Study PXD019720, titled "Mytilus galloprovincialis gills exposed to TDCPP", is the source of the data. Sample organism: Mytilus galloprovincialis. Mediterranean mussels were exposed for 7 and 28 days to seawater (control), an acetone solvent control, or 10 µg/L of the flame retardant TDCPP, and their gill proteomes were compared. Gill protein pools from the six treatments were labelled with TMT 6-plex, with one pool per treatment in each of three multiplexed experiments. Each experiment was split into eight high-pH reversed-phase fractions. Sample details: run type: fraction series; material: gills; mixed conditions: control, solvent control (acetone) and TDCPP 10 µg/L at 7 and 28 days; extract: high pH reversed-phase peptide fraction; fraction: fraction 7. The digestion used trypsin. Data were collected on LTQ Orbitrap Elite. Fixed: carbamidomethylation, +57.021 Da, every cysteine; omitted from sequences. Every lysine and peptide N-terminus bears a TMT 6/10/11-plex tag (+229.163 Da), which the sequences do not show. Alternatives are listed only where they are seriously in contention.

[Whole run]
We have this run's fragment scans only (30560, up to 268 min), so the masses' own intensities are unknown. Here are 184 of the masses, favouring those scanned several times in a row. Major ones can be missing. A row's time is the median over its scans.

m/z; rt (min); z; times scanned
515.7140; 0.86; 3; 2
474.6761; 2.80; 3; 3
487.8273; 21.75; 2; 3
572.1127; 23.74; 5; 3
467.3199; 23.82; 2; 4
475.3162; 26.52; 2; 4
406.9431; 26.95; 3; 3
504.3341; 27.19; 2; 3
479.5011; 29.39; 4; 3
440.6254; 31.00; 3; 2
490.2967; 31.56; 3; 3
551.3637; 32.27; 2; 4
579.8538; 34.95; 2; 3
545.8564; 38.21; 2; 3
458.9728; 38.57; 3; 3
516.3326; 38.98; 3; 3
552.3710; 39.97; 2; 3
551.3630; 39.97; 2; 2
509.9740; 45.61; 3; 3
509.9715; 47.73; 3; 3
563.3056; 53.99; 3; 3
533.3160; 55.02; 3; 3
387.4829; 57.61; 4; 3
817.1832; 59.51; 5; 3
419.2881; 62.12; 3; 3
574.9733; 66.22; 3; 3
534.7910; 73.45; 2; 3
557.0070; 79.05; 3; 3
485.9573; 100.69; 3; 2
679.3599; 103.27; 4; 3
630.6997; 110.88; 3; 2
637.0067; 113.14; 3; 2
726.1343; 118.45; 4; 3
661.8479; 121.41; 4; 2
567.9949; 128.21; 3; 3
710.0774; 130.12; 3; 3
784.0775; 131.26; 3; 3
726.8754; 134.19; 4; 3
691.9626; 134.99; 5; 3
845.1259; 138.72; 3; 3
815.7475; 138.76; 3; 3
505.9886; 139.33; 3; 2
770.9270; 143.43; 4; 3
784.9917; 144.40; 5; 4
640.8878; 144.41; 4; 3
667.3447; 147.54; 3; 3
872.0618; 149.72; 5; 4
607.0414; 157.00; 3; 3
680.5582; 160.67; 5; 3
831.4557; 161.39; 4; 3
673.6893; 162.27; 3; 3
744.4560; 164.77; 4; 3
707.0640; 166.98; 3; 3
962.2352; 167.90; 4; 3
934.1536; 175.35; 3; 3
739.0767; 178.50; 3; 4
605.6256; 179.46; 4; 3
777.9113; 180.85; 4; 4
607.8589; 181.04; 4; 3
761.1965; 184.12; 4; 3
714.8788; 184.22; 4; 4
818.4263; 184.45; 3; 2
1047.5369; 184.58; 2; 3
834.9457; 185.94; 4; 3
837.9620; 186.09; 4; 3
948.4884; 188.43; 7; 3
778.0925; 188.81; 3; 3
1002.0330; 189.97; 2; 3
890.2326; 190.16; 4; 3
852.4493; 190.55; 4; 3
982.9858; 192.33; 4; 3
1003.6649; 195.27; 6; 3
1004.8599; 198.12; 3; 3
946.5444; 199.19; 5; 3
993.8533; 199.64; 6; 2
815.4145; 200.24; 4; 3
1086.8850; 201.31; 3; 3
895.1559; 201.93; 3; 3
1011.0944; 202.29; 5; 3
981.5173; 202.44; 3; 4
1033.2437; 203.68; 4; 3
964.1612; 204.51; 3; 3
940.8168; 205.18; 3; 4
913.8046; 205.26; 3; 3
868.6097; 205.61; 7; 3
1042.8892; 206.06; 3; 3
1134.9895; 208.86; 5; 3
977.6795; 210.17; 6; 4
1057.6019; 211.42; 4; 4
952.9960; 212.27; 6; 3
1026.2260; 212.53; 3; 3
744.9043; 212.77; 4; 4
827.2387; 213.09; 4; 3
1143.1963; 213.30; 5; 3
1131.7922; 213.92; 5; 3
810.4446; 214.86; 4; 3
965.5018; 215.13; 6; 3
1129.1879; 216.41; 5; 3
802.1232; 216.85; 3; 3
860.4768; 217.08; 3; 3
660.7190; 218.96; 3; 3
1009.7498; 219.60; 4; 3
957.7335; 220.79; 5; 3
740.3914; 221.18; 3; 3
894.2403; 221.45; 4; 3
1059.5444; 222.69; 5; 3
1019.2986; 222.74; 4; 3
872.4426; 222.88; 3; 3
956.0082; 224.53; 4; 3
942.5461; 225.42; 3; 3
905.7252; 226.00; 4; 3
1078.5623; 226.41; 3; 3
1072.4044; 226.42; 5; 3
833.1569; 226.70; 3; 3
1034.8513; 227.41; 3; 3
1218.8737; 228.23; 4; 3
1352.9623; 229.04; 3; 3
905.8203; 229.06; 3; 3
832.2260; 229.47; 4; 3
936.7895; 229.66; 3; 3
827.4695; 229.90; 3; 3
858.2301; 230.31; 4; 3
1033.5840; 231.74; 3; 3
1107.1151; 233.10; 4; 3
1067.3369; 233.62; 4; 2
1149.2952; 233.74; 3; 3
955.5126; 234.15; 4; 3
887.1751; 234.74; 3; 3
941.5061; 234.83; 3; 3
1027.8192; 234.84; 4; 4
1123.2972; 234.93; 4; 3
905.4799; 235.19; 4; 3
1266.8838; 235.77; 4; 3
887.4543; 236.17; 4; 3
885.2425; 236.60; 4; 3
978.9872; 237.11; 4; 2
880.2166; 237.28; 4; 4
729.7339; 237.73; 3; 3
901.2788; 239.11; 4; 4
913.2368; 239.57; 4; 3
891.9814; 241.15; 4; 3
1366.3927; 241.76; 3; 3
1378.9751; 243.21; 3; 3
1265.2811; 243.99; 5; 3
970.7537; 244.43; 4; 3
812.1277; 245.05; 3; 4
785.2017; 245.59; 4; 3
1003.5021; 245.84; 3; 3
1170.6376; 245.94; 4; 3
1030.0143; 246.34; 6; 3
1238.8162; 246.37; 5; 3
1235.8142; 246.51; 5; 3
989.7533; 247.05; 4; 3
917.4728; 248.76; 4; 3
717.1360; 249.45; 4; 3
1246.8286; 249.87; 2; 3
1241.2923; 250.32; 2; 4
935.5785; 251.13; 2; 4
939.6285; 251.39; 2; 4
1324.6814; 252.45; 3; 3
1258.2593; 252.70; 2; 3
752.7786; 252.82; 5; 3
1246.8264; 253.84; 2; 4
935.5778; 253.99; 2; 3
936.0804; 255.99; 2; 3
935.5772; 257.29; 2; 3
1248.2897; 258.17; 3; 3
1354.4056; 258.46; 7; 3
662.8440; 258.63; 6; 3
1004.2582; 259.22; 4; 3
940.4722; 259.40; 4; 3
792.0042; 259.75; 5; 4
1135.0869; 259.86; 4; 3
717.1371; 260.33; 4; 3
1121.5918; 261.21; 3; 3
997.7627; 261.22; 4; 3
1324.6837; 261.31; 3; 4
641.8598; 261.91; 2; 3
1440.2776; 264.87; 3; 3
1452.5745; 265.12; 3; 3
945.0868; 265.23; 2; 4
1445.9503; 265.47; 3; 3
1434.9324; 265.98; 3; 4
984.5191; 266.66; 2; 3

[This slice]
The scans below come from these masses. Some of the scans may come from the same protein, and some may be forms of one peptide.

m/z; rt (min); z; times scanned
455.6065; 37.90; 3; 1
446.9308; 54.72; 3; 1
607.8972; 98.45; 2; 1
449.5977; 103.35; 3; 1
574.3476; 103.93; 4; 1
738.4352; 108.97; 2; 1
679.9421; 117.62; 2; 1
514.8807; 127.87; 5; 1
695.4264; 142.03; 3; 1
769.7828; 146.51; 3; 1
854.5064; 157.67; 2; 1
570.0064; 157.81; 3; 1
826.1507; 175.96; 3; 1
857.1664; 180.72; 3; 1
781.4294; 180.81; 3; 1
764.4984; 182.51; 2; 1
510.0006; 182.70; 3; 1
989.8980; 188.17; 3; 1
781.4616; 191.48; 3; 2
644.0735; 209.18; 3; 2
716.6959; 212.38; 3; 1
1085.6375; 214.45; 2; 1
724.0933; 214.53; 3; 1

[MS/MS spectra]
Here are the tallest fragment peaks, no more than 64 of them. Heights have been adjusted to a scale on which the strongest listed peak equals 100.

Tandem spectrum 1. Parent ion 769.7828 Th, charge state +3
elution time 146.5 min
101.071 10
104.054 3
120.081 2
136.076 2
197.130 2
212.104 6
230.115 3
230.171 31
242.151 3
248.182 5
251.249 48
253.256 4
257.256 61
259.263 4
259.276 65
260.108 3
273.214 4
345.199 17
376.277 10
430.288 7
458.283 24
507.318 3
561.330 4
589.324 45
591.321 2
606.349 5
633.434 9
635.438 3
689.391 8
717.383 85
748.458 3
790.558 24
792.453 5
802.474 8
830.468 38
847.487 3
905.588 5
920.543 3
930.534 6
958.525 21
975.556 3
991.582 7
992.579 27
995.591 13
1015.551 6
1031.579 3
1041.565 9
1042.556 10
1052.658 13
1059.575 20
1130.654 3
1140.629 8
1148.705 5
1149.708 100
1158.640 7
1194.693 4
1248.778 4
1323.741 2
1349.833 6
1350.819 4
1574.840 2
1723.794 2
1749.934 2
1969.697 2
Rank 1: DLMQLQTVPFDGKK
Confidence: 0.99
Alternative assignments: n/a
Labelled peaks: 376.277 y1 | 790.558 y3 | 905.588 y4 | 1052.658 y5 | 1149.708 y6 | 1248.778 y7 | 1349.833 y8 | 345.199 b1 | 458.283 b2 | 589.324 b3 | 717.383 b4 | 830.468 b5 | 958.525 b6 | 1059.575 b7 | 1158.640 b8 | 1041.565 b7-H2O | 1042.556 b7-NH3 | 1140.629 b8-H2O | 430.288 a2 | 561.330 a3 | 689.391 a4 | 802.474 a5 | 930.534 a6 | 1031.579 a7 | 1130.654 a8 | 197.130 internal-VP | 212.104 internal-QT-H2O | 230.115 internal-QT | 242.151 internal-QL | 260.108 internal-MQ | 101.071 immonium Q | 104.054 immonium M | 120.081 immonium F | 230.171 cleaved tag

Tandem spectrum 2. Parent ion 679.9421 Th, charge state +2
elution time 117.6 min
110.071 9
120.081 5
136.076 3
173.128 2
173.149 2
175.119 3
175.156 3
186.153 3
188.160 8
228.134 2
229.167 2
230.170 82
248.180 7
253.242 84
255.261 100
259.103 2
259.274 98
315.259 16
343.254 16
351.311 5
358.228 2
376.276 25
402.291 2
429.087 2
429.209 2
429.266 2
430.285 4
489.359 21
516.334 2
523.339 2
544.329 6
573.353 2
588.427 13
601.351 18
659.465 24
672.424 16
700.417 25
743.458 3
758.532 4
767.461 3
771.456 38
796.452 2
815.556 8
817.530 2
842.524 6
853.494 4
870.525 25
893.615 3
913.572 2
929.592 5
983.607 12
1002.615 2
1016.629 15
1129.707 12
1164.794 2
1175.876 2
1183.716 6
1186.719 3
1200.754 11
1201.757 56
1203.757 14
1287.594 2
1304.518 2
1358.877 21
Rank 1: LSNGVAVLK
Confidence: 0.99
Alternative assignments: n/a
Labelled peaks: 376.276 y1 | 489.359 y2 | 588.427 y3 | 659.465 y4 | 758.532 y5 | 815.556 y6 | 929.592 y7 | 1016.629 y8 | 343.254 b1 | 430.285 b2 | 544.329 b3 | 601.351 b4 | 700.417 b5 | 771.456 b6 | 870.525 b7 | 983.607 b8 | 853.494 b7-NH3 | 315.259 a1 | 402.291 a2 | 516.334 a3 | 573.353 a4 | 672.424 a5 | 743.458 a6 | 842.524 a7 | 1358.877 parent | 228.134 internal-GVA | 259.103 internal-SNG | 230.170 cleaved tag

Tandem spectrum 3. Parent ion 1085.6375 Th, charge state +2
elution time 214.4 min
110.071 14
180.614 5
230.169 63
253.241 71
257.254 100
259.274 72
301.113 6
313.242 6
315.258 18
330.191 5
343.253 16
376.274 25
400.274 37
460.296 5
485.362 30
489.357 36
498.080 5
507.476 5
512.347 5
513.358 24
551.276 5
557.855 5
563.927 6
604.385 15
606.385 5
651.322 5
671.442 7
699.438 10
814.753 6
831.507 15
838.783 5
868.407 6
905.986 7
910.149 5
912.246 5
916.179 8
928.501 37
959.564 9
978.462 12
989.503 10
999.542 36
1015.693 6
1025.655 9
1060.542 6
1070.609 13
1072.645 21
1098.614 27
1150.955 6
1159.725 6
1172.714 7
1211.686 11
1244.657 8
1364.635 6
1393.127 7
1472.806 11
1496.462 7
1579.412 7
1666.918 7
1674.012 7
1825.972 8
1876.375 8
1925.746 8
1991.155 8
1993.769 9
Rank 1: LGIWGGDAVLQNLDLK
Confidence: 0.99
Alternative assignments: n/a
Labelled peaks: 376.274 y1 | 489.357 y2 | 604.385 y3 | 831.507 y5 | 959.564 y6 | 1072.645 y7 | 343.253 b1 | 400.274 b2 | 513.358 b3 | 699.438 b4 | 928.501 b7 | 999.542 b8 | 1098.614 b9 | 1211.686 b10 | 905.986 y15-NH3++ | 315.258 a1 | 485.362 a3 | 671.442 a4 | 1070.609 a9 | 301.113 internal-GGDA | 230.169 cleaved tag

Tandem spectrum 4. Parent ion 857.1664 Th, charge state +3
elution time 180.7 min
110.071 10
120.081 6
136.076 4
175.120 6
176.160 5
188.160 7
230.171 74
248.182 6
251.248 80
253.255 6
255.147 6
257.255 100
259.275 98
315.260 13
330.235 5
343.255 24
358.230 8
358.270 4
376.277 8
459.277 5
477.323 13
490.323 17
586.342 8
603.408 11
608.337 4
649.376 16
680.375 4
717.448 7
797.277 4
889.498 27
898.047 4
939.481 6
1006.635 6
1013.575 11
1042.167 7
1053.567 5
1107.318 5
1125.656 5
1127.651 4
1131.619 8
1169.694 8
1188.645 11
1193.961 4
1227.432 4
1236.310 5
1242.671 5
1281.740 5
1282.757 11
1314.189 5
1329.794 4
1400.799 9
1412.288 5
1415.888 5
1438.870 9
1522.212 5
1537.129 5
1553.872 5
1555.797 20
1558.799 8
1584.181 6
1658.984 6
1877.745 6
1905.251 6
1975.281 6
Rank 1: LFLNGDLEGVLYKGDTK
Confidence: 0.99
Alternative assignments: n/a
Labelled peaks: 376.277 y1 | 477.323 y2 | 649.376 y4 | 1006.635 y5 | 1169.694 y6 | 1438.870 y9 | 343.255 b1 | 490.323 b2 | 603.408 b3 | 717.448 b4 | 889.498 b6 | 1131.619 b8 | 1188.645 b9 | 1400.799 b11 | 315.260 a1 | 120.081 immonium F | 136.076 immonium Y | 230.171 cleaved tag

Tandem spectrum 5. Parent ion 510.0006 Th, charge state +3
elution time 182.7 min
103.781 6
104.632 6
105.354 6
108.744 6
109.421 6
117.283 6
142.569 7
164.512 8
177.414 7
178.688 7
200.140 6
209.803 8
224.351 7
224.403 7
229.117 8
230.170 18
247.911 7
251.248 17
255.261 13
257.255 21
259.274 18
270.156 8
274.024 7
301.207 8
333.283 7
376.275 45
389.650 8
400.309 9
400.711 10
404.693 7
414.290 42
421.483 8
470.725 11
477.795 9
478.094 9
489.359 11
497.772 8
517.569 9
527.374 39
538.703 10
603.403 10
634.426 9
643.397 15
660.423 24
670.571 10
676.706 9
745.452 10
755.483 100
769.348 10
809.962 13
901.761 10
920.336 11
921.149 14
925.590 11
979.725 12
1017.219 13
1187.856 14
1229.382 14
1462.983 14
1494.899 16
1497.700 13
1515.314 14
Rank 1: ALILDLGNLK
Confidence: 0.99
Alternative assignments: n/a
Labelled peaks: 376.275 y1 | 489.359 y2 | 603.403 y3 | 660.423 y4 | 301.207 b1 | 414.290 b2 | 527.374 b3 | 755.483 b5 | 925.590 b7 | 643.397 y4-NH3 | 230.170 cleaved tag

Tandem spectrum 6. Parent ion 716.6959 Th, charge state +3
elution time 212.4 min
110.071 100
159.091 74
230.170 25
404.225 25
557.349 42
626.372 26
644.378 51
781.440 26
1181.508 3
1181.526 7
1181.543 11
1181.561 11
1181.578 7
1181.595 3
Rank 1: DLVSHWFDLWTDTQR
Confidence: 0.90
Alternative assignments: n/a
Labelled peaks: 404.225 y3 | 1181.561 y9 | 557.349 b3 | 644.378 b4 | 781.440 b5 | 626.372 b4-H2O | 110.071 immonium H | 159.091 immonium W | 230.170 cleaved tag

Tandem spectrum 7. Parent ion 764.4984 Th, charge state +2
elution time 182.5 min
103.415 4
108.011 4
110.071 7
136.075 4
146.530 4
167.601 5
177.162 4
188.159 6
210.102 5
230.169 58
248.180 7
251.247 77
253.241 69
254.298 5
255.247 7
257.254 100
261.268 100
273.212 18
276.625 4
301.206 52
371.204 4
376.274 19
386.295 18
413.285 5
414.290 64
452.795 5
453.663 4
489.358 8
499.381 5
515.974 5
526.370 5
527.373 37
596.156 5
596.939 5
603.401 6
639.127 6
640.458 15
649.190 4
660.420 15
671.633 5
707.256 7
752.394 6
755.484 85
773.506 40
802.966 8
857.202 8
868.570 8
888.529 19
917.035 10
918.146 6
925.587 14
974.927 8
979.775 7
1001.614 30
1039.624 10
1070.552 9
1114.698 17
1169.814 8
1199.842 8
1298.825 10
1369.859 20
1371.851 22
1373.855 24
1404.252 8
Same neutral mass as scan 5, in a different charge state and at about the same time. Recurring here: that scan's b2, b3, b5, b7, y1, y2, y3 and y4.
Rank 1: ALILDLGNLK
Confidence: 0.99
Alternative assignments: n/a
Labelled peaks: 376.274 y1 | 489.358 y2 | 603.401 y3 | 660.420 y4 | 773.506 y5 | 888.529 y6 | 1001.614 y7 | 1114.698 y8 | 301.206 b1 | 414.290 b2 | 527.373 b3 | 640.458 b4 | 755.484 b5 | 868.570 b6 | 925.587 b7 | 1039.624 b8 | 273.212 a1 | 386.295 a2 | 499.381 a3 | 230.169 cleaved tag

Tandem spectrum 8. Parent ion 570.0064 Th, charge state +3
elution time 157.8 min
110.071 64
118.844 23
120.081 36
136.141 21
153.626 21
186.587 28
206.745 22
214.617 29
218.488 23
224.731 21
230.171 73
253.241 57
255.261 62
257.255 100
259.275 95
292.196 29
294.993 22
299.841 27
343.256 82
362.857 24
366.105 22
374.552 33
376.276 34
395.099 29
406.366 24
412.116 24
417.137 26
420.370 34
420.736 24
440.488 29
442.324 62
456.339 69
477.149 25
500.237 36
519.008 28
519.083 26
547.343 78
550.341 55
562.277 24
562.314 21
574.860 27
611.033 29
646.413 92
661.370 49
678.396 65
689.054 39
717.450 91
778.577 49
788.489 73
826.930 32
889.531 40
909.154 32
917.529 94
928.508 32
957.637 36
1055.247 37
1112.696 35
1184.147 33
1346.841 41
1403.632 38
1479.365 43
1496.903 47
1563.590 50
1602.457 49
Rank 1: LGFVAAEIQSSK
Confidence: 0.99
Alternative assignments: n/a
Labelled peaks: 376.276 y1 | 550.341 y3 | 678.396 y4 | 343.256 b1 | 547.343 b3 | 646.413 b4 | 717.450 b5 | 788.489 b6 | 917.529 b7 | 661.370 y4-NH3 | 889.531 a7 | 120.081 immonium F | 230.171 cleaved tag

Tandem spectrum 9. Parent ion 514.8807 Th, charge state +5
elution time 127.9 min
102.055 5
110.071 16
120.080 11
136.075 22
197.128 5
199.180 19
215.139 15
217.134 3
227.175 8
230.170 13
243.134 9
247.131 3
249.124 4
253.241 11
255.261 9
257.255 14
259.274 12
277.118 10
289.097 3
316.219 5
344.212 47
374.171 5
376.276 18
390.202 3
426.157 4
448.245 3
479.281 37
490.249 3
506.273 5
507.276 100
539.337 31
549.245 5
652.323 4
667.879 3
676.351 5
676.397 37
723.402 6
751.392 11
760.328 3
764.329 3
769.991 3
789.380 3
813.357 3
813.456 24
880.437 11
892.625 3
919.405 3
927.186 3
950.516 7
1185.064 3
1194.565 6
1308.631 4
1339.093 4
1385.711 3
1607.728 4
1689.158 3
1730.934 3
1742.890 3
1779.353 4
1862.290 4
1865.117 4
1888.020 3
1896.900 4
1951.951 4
Rank 1: NYPFEIIILCQHHHYK
Confidence: 0.99
Alternative assignments: n/a
Labelled peaks: 376.276 y1 | 539.337 y2 | 676.397 y3 | 813.456 y4 | 950.516 y5 | 676.351 y8++ | 344.212 b1 | 507.276 b2 | 751.392 b4 | 880.437 b5 | 490.249 b2-NH3 | 316.219 a1 | 479.281 a2 | 723.402 a4 | 199.180 internal-II-CO | 215.139 internal-EI-CO | 227.175 internal-II | 243.134 internal-EI | 249.124 internal-FE-CO | 277.118 internal-FE | 289.097 internal-CQ | 374.171 internal-PFE | 390.202 internal-FEI | 426.157 internal-CQH | 102.055 immonium E | 110.071 immonium H | 120.080 immonium F | 136.075 immonium Y | 230.170 cleaved tag

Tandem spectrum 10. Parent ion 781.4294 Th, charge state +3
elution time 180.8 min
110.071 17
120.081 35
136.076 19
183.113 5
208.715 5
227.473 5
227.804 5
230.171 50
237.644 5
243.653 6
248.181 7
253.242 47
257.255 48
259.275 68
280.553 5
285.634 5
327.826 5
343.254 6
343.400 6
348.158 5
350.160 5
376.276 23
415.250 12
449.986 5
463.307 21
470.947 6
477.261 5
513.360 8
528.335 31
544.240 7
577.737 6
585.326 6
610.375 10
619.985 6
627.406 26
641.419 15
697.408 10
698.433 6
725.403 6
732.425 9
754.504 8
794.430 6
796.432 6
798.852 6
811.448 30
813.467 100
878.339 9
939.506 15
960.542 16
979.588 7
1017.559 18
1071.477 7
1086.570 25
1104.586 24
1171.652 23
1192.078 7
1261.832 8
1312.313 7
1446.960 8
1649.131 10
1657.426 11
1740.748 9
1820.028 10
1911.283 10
Rank 1: NALVADFGSLSVQNSFSK
Confidence: 0.99
Alternative assignments: n/a
Labelled peaks: 376.276 y1 | 463.307 y2 | 610.375 y3 | 697.408 y4 | 811.448 y5 | 939.506 y6 | 415.250 b2 | 528.335 b3 | 627.406 b4 | 698.433 b5 | 813.467 b6 | 960.542 b7 | 1017.559 b8 | 1104.586 b9 | 794.430 y5-NH3 | 796.432 b6-NH3 | 1086.570 b9-H2O | 120.081 immonium F | 230.171 cleaved tag

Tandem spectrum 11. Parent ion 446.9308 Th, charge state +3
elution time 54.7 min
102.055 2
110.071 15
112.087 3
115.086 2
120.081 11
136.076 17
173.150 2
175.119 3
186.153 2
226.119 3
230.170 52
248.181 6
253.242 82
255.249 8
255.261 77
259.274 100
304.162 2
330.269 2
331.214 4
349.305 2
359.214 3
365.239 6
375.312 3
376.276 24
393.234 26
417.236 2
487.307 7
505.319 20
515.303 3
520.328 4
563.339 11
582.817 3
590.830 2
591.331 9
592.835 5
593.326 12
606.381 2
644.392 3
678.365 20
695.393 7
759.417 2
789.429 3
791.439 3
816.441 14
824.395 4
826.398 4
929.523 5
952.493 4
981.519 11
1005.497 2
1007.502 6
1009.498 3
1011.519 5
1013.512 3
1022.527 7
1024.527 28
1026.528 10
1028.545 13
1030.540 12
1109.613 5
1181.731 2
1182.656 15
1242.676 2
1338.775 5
Rank 1: YLGDREK
Confidence: 0.99
Alternative assignments: n/a
Labelled peaks: 376.276 y1 | 505.319 y2 | 331.214 y3++ | 417.236 y5++ | 393.234 b1 | 563.339 b3 | 678.365 b4 | 487.307 y2-H2O | 644.392 y3-NH3 | 759.417 y4-NH3 | 929.523 y6-NH3 | 365.239 a1 | 1338.775 parent | 102.055 immonium E | 112.087 immonium R-NH3 | 136.076 immonium Y | 230.170 cleaved tag

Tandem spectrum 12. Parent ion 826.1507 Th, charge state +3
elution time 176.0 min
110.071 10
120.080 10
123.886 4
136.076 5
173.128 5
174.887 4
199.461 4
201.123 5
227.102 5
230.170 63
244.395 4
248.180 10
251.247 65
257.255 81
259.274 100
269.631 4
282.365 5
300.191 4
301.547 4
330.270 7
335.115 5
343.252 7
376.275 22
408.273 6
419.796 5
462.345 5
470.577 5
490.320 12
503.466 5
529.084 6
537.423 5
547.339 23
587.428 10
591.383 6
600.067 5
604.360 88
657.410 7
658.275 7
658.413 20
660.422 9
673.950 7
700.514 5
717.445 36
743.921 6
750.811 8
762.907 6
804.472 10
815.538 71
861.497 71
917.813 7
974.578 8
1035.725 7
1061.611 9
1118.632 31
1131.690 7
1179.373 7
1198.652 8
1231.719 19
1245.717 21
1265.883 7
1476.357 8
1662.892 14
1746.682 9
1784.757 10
Rank 1: KLDPFADLGSLGSIGGNK
Confidence: 0.99
Alternative assignments: n/a
Labelled peaks: 376.275 y1 | 490.320 y2 | 547.339 y3 | 604.360 y4 | 717.445 y5 | 804.472 y6 | 861.497 y7 | 974.578 y8 | 1061.611 y9 | 1118.632 y10 | 1231.719 y11 | 587.428 b1 | 700.514 b2 | 815.538 b3 | 408.273 b3++ | 1245.717 b7 | 173.128 internal-SL-CO | 201.123 internal-SL | 120.080 immonium F | 230.170 cleaved tag

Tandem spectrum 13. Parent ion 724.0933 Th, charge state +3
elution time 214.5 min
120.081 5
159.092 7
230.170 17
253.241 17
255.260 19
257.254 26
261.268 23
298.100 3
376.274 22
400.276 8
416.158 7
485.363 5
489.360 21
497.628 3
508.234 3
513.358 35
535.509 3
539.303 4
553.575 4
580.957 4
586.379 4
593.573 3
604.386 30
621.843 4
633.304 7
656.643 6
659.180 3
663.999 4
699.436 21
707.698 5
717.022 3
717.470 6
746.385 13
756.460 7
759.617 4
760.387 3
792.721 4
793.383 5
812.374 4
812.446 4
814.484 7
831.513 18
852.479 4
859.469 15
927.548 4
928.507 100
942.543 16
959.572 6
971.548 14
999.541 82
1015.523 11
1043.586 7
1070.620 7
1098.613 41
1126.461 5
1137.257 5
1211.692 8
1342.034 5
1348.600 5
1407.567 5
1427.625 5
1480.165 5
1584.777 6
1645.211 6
Same neutral mass as scan 3, in a different charge state and at about the same time. Recurring here: scan 3's b8, b9, b10, y1, y2, y3, y5 and y6.
Rank 1: LGIWGGDAVLQNLDLK
Confidence: 0.99
Alternative assignments: n/a
Labelled peaks: 376.274 y1 | 489.360 y2 | 604.386 y3 | 717.470 y4 | 831.513 y5 | 959.572 y6 | 400.276 b2 | 513.358 b3 | 699.436 b4 | 756.460 b5 | 928.507 b7 | 999.541 b8 | 1098.613 b9 | 1211.692 b10 | 586.379 y3-H2O | 814.484 y5-NH3 | 942.543 y6-NH3 | 485.363 a3 | 971.548 a8 | 1070.620 a9 | 416.158 internal-WGGD | 159.092 immonium W | 230.170 cleaved tag

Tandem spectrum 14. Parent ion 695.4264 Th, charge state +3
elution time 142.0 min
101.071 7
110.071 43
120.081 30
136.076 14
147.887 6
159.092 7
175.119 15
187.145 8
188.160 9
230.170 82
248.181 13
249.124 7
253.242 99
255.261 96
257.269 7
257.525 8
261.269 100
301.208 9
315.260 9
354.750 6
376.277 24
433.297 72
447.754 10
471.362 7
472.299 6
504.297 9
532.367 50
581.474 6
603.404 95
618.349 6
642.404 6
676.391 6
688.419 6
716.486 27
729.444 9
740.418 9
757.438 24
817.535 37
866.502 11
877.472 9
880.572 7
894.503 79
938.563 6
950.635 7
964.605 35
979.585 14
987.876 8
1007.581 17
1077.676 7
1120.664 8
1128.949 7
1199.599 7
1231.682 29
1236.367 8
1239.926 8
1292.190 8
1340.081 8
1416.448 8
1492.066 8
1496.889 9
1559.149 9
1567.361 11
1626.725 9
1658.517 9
Rank 1: RIEEHILFTIAVGK
Confidence: 0.99
Alternative assignments: n/a
Labelled peaks: 376.277 y1 | 433.297 y2 | 532.367 y3 | 603.404 y4 | 716.486 y5 | 817.535 y6 | 964.605 y7 | 757.438 b4 | 894.503 b5 | 447.754 b5++ | 1007.581 b6 | 504.297 b6++ | 1120.664 b7 | 740.418 b4-NH3 | 877.472 b5-NH3 | 471.362 a2 | 729.444 a4 | 866.502 a5 | 979.585 a6 | 249.124 internal-FT | 110.071 immonium H | 120.081 immonium F | 230.170 cleaved tag

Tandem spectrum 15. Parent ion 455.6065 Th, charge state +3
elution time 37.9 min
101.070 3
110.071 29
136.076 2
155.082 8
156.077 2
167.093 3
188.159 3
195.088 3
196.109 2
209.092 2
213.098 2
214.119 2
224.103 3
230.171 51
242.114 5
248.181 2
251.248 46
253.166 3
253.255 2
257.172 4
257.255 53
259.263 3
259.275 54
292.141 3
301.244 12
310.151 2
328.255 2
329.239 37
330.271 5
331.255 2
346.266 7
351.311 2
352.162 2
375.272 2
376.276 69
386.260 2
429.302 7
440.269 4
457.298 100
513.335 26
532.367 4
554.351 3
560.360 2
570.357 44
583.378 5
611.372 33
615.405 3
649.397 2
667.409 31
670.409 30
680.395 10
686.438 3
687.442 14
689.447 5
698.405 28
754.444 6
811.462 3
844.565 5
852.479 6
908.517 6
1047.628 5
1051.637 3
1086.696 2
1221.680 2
Rank 1: VQPGSPGHK
Confidence: 0.99
Alternative assignments: n/a
Labelled peaks: 376.276 y1 | 513.335 y2 | 257.172 y2++ | 570.357 y3 | 667.409 y4 | 754.444 y5 | 811.462 y6 | 908.517 y7 | 329.239 b1 | 457.298 b2 | 554.351 b3 | 611.372 b4 | 698.405 b5 | 852.479 b7 | 649.397 y4-H2O | 440.269 b2-NH3 | 680.395 b5-H2O | 301.244 a1 | 429.302 a2 | 583.378 a4 | 670.409 a5 | 155.082 internal-PG | 167.093 internal-GH-CO | 195.088 internal-GH | 224.103 internal-PGS-H2O | 242.114 internal-PGS | 292.141 internal-PGH | 101.070 immonium Q | 110.071 immonium H | 230.171 cleaved tag

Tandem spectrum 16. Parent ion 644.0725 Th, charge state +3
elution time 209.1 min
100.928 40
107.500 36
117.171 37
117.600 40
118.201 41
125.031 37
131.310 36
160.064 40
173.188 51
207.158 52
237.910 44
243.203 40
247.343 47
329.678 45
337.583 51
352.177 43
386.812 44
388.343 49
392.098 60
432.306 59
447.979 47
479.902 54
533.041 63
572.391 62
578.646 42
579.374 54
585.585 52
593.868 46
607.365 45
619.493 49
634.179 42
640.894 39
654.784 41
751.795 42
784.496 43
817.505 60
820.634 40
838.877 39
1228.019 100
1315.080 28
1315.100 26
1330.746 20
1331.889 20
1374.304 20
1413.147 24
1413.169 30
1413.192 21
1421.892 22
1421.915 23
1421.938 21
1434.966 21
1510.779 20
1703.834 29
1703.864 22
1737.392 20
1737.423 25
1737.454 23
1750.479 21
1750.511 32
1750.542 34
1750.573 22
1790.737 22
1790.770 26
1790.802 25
Rank 1: TLYPLLSEVIPVK
Confidence: 0.25
Alternative assignments: n/a
Labelled peaks: 572.391 y3 | 607.365 b3 | 817.505 b5 | 579.374 a3

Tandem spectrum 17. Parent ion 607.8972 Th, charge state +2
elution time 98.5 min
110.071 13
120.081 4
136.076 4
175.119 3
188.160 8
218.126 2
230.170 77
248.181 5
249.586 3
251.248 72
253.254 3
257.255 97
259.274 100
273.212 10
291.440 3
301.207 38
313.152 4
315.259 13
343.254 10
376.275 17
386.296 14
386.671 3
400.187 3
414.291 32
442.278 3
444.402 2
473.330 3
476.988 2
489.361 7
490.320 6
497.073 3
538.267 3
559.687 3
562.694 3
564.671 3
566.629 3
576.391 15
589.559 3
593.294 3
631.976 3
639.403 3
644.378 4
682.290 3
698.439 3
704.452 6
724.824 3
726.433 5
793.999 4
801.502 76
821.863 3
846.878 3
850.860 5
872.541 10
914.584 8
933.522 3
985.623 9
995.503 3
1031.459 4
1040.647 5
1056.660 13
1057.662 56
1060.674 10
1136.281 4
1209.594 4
Rank 1: ALPQSLK
Confidence: 0.90
Alternative assignments: n/a
Labelled peaks: 376.275 y1 | 489.361 y2 | 576.391 y3 | 704.452 y4 | 801.502 y5 | 914.584 y6 | 301.207 b1 | 414.291 b2 | 639.403 b4 | 726.433 b5 | 273.212 a1 | 386.296 a2 | 698.439 a5 | 313.152 internal-PQS | 230.170 cleaved tag

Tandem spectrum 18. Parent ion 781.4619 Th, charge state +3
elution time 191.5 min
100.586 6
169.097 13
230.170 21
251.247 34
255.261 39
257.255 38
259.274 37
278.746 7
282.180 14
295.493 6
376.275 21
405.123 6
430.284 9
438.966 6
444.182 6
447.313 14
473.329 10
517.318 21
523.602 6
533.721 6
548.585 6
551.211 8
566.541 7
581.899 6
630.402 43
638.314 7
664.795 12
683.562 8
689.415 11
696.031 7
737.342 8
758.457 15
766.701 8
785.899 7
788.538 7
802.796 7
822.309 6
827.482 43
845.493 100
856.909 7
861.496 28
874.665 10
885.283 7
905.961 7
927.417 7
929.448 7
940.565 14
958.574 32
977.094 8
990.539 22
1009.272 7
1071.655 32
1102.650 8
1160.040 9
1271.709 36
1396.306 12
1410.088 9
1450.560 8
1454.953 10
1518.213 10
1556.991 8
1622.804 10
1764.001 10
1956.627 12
Rank 1: ISSIQSIIPALETANQAK
Confidence: 0.99
Alternative assignments: n/a
Labelled peaks: 376.275 y1 | 447.313 y2 | 689.415 y4 | 861.496 y6 | 990.539 y7 | 1271.709 y10 | 430.284 b2 | 517.318 b3 | 630.402 b4 | 758.457 b5 | 845.493 b6 | 958.574 b7 | 1071.655 b8 | 827.482 b6-H2O | 940.565 b7-H2O | 169.097 internal-PA | 282.180 internal-IPA | 230.170 cleaved tag

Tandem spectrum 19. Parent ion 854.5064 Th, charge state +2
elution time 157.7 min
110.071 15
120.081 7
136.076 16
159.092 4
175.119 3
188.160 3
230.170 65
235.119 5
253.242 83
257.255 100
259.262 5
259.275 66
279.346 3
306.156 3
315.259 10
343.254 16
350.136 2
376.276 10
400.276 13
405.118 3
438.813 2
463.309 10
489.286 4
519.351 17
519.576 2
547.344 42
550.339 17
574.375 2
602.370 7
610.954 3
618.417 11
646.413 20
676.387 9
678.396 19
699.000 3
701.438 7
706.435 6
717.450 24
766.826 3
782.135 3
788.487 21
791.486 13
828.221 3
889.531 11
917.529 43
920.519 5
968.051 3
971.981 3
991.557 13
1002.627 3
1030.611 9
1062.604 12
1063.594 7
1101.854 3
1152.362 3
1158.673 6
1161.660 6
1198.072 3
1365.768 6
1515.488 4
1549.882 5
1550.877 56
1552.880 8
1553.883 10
The same neutral mass as scan 8, at another charge and at about the same time. Recurring here: that scan's b3, b4, b5, b6, b7, y1, y3 and y4.
Rank 1: LGFVAAEIQSSK
Confidence: 0.99
Alternative assignments: n/a
Labelled peaks: 376.276 y1 | 463.309 y2 | 550.339 y3 | 678.396 y4 | 791.486 y5 | 920.519 y6 | 991.557 y7 | 1062.604 y8 | 1161.660 y9 | 1365.768 y11 | 343.254 b1 | 400.276 b2 | 547.344 b3 | 646.413 b4 | 717.450 b5 | 788.487 b6 | 917.529 b7 | 1030.611 b8 | 1158.673 b9 | 315.259 a1 | 519.351 a3 | 618.417 a4 | 889.531 a7 | 120.081 immonium F | 230.170 cleaved tag

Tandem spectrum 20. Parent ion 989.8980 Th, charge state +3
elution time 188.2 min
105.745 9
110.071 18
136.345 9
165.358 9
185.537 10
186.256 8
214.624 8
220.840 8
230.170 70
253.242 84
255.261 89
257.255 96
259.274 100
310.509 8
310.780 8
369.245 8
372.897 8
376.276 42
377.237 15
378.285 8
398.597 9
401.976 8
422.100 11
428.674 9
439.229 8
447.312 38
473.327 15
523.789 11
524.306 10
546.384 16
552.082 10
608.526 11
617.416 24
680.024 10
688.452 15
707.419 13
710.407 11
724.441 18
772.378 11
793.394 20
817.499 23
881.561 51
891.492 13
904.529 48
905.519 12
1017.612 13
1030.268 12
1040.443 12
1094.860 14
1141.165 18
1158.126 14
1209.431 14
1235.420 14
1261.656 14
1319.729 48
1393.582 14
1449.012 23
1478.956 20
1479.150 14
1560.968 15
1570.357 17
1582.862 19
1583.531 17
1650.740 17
Rank 1: FFKPPEDVYLQQLSEAAVAK
Confidence: 0.99
Alternative assignments: n/a
Labelled peaks: 376.276 y1 | 447.312 y2 | 546.384 y3 | 617.416 y4 | 688.452 y5 | 817.499 y6 | 904.529 y7 | 1017.612 y8 | 377.237 b1 | 524.306 b2 | 881.561 b3 | 1319.729 b7 | 230.170 cleaved tag

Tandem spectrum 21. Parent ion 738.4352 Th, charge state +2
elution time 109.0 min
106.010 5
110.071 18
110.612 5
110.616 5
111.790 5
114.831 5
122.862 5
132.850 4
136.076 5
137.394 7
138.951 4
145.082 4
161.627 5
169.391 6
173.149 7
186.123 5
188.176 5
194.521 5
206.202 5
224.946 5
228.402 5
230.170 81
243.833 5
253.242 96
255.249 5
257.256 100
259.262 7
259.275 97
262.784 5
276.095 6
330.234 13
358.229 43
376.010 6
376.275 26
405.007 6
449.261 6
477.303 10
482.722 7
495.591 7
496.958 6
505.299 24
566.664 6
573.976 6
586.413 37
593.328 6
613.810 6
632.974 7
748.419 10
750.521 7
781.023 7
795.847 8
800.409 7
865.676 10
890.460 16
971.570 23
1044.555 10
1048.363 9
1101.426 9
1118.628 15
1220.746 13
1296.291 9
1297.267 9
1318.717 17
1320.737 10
Rank 1: QFPSSNPLK
Confidence: 0.90
Alternative assignments: n/a
Labelled peaks: 376.275 y1 | 586.413 y3 | 971.570 y7 | 1118.628 y8 | 358.229 b1 | 505.299 b2 | 890.460 b6 | 330.234 a1 | 477.303 a2 | 230.170 cleaved tag

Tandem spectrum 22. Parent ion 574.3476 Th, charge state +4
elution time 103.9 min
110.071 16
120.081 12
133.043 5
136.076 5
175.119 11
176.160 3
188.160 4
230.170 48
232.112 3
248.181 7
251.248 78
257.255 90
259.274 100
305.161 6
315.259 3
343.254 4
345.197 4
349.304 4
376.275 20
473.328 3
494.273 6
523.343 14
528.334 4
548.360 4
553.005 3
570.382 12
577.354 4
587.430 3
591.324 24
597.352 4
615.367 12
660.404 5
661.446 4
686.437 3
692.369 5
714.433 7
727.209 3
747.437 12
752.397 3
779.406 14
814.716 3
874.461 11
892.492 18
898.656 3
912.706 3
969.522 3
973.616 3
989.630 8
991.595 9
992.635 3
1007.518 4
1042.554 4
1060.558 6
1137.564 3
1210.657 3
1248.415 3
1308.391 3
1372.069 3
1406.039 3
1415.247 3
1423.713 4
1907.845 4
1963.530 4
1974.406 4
Rank 1: KLTKEDISTPTAFR
Confidence: 0.99
Alternative assignments: n/a
Labelled peaks: 175.119 y1 | 494.273 y4 | 591.324 y5 | 692.369 y6 | 779.406 y7 | 892.492 y8 | 1007.518 y9 | 587.430 b1 | 305.161 y2-NH3 | 120.081 immonium F | 230.170 cleaved tag

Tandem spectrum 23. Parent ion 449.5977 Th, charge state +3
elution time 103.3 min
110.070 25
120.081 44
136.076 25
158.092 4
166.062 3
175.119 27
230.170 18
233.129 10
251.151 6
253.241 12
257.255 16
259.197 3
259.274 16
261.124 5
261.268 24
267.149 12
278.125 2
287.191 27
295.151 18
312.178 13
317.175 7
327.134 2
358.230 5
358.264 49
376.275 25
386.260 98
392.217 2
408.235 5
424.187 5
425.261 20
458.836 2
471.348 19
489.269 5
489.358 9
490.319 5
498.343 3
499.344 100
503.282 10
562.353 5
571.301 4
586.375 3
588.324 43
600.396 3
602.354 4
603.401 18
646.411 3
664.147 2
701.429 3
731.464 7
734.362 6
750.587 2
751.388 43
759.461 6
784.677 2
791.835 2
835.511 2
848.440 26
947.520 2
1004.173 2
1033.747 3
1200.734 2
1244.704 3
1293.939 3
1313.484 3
Rank 1: GVIPYYLHR
Confidence: 0.99
Alternative assignments: n/a
Labelled peaks: 175.119 y1 | 312.178 y2 | 425.261 y3 | 588.324 y4 | 751.388 y5 | 848.440 y6 | 287.191 b1 | 386.260 b2 | 499.344 b3 | 759.461 b5 | 158.092 y1-NH3 | 295.151 y2-NH3 | 408.235 y3-NH3 | 571.301 y4-NH3 | 734.362 y5-NH3 | 259.197 a1 | 358.264 a2 | 471.348 a3 | 731.464 a5 | 233.129 internal-PY-CO | 251.151 internal-LH | 261.124 internal-PY | 327.134 internal-YY | 424.187 internal-PYY | 110.070 immonium H | 136.076 immonium Y | 230.170 cleaved tag

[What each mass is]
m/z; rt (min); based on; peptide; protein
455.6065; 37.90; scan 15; VQPGSPGHK; PDZ GRASP-type domain-containing protein (A0A8B6BRR1)
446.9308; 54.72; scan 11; YLGDREK; Uncharacterized protein (A0A8B6CU91)
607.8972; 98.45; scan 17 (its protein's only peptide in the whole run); ALPQSLK; Intersectin (A0A8B6BL00) (rests on one peptide)
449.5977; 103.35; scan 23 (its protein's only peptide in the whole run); GVIPYYLHR; Uncharacterized protein (A0A8B6GL80) (rests on one peptide)
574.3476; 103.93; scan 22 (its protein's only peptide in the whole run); KLTKEDISTPTAFR; Wiskott-Aldrich syndrome protein (A0A8B6BI43) (rests on one peptide)
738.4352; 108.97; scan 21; QFPSSNPLK; PDZ GRASP-type domain-containing protein (A0A8B6BRR1)
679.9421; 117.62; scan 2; LSNGVAVLK; Chaperonin GroEL (A0A8B6GSX9)
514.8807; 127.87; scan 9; NYPFEIIILCQHHHYK; Galectin (A0A0C5Q4G0)
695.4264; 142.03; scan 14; RIEEHILFTIAVGK; Uncharacterized protein (A0A8B6CU91)
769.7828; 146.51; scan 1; DLMQLQTVPFDGKK; Myosin heavy chain 6/7 (A0A8B6GIB3)
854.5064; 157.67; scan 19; LGFVAAEIQSSK; Myosin heavy chain 6/7 (A0A8B6GIB3)
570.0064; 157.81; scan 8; LGFVAAEIQSSK; Myosin heavy chain 6/7 (A0A8B6GIB3)
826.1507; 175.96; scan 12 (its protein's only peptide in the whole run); KLDPFADLGSLGSIGGNK; Cyclin G-associated kinase (A0A8B6BK80) (rests on one peptide)
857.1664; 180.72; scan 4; LFLNGDLEGVLYKGDTK; Endoplasmic reticulum resident protein 29 (A0A8B6FHR2)
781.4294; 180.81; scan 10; NALVADFGSLSVQNSFSK; Vacuolar protein sorting-associated protein 13A/C (A0A8B6GML2)
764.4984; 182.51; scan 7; ALILDLGNLK; Vacuolar protein sorting-associated protein 13A/C (A0A8B6GML2)
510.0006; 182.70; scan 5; ALILDLGNLK; Vacuolar protein sorting-associated protein 13A/C (A0A8B6GML2)
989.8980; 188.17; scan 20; FFKPPEDVYLQQLSEAAVAK; Vacuolar protein sorting-associated protein 13A/C (A0A8B6GML2)
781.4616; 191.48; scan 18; ISSIQSIIPALETANQAK; Chaperonin GroEL (A0A8B6GSX9)
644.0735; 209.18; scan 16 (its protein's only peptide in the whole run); TLYPLLSEVIPVK (only a guess); Uncharacterized protein (A0A8B6CWM3), if the peptide is right (rests on one peptide)
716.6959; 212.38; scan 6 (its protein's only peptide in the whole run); DLVSHWFDLWTDTQR; DH domain-containing protein (A0A8B6DTK3) (rests on one peptide)
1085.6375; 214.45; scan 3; LGIWGGDAVLQNLDLK; Vacuolar protein sorting-associated protein 13A/C (A0A8B6GML2)
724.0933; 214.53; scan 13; LGIWGGDAVLQNLDLK; Vacuolar protein sorting-associated protein 13A/C (A0A8B6GML2)

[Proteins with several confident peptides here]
- Scans 1, 8 and 19: 2 peptides of Myosin heavy chain 6/7 (MGAL_10B051510, A0A8B6GIB3). These scans cover residues 20-33 and 42-53 of its 1743 residues.
- Scans 2 and 18: 2 peptides of Chaperonin GroEL (MGAL_10B065034, A0A8B6GSX9). These scans cover residues 249-266 and 395-403 of its 541 residues.
- Scans 3, 5, 7, 10, 13 and 20: 4 peptides of Vacuolar protein sorting-associated protein 13A/C (MGAL_10B070249, A0A8B6GML2). These scans cover residues 29-44, 601-620, 667-676 and 1233-1250 of its 2456 residues.
- Scans 11 and 14: 2 peptides of Uncharacterized protein (MGAL_10B083169, A0A8B6CU91). These scans cover residues 65-71 and 130-143 of its 242 residues.
- Scans 15 and 21: 2 peptides of PDZ GRASP-type domain-containing protein (MGAL_10B008365, A0A8B6BRR1). These scans cover residues 22-30 and 206-214 of its 418 residues.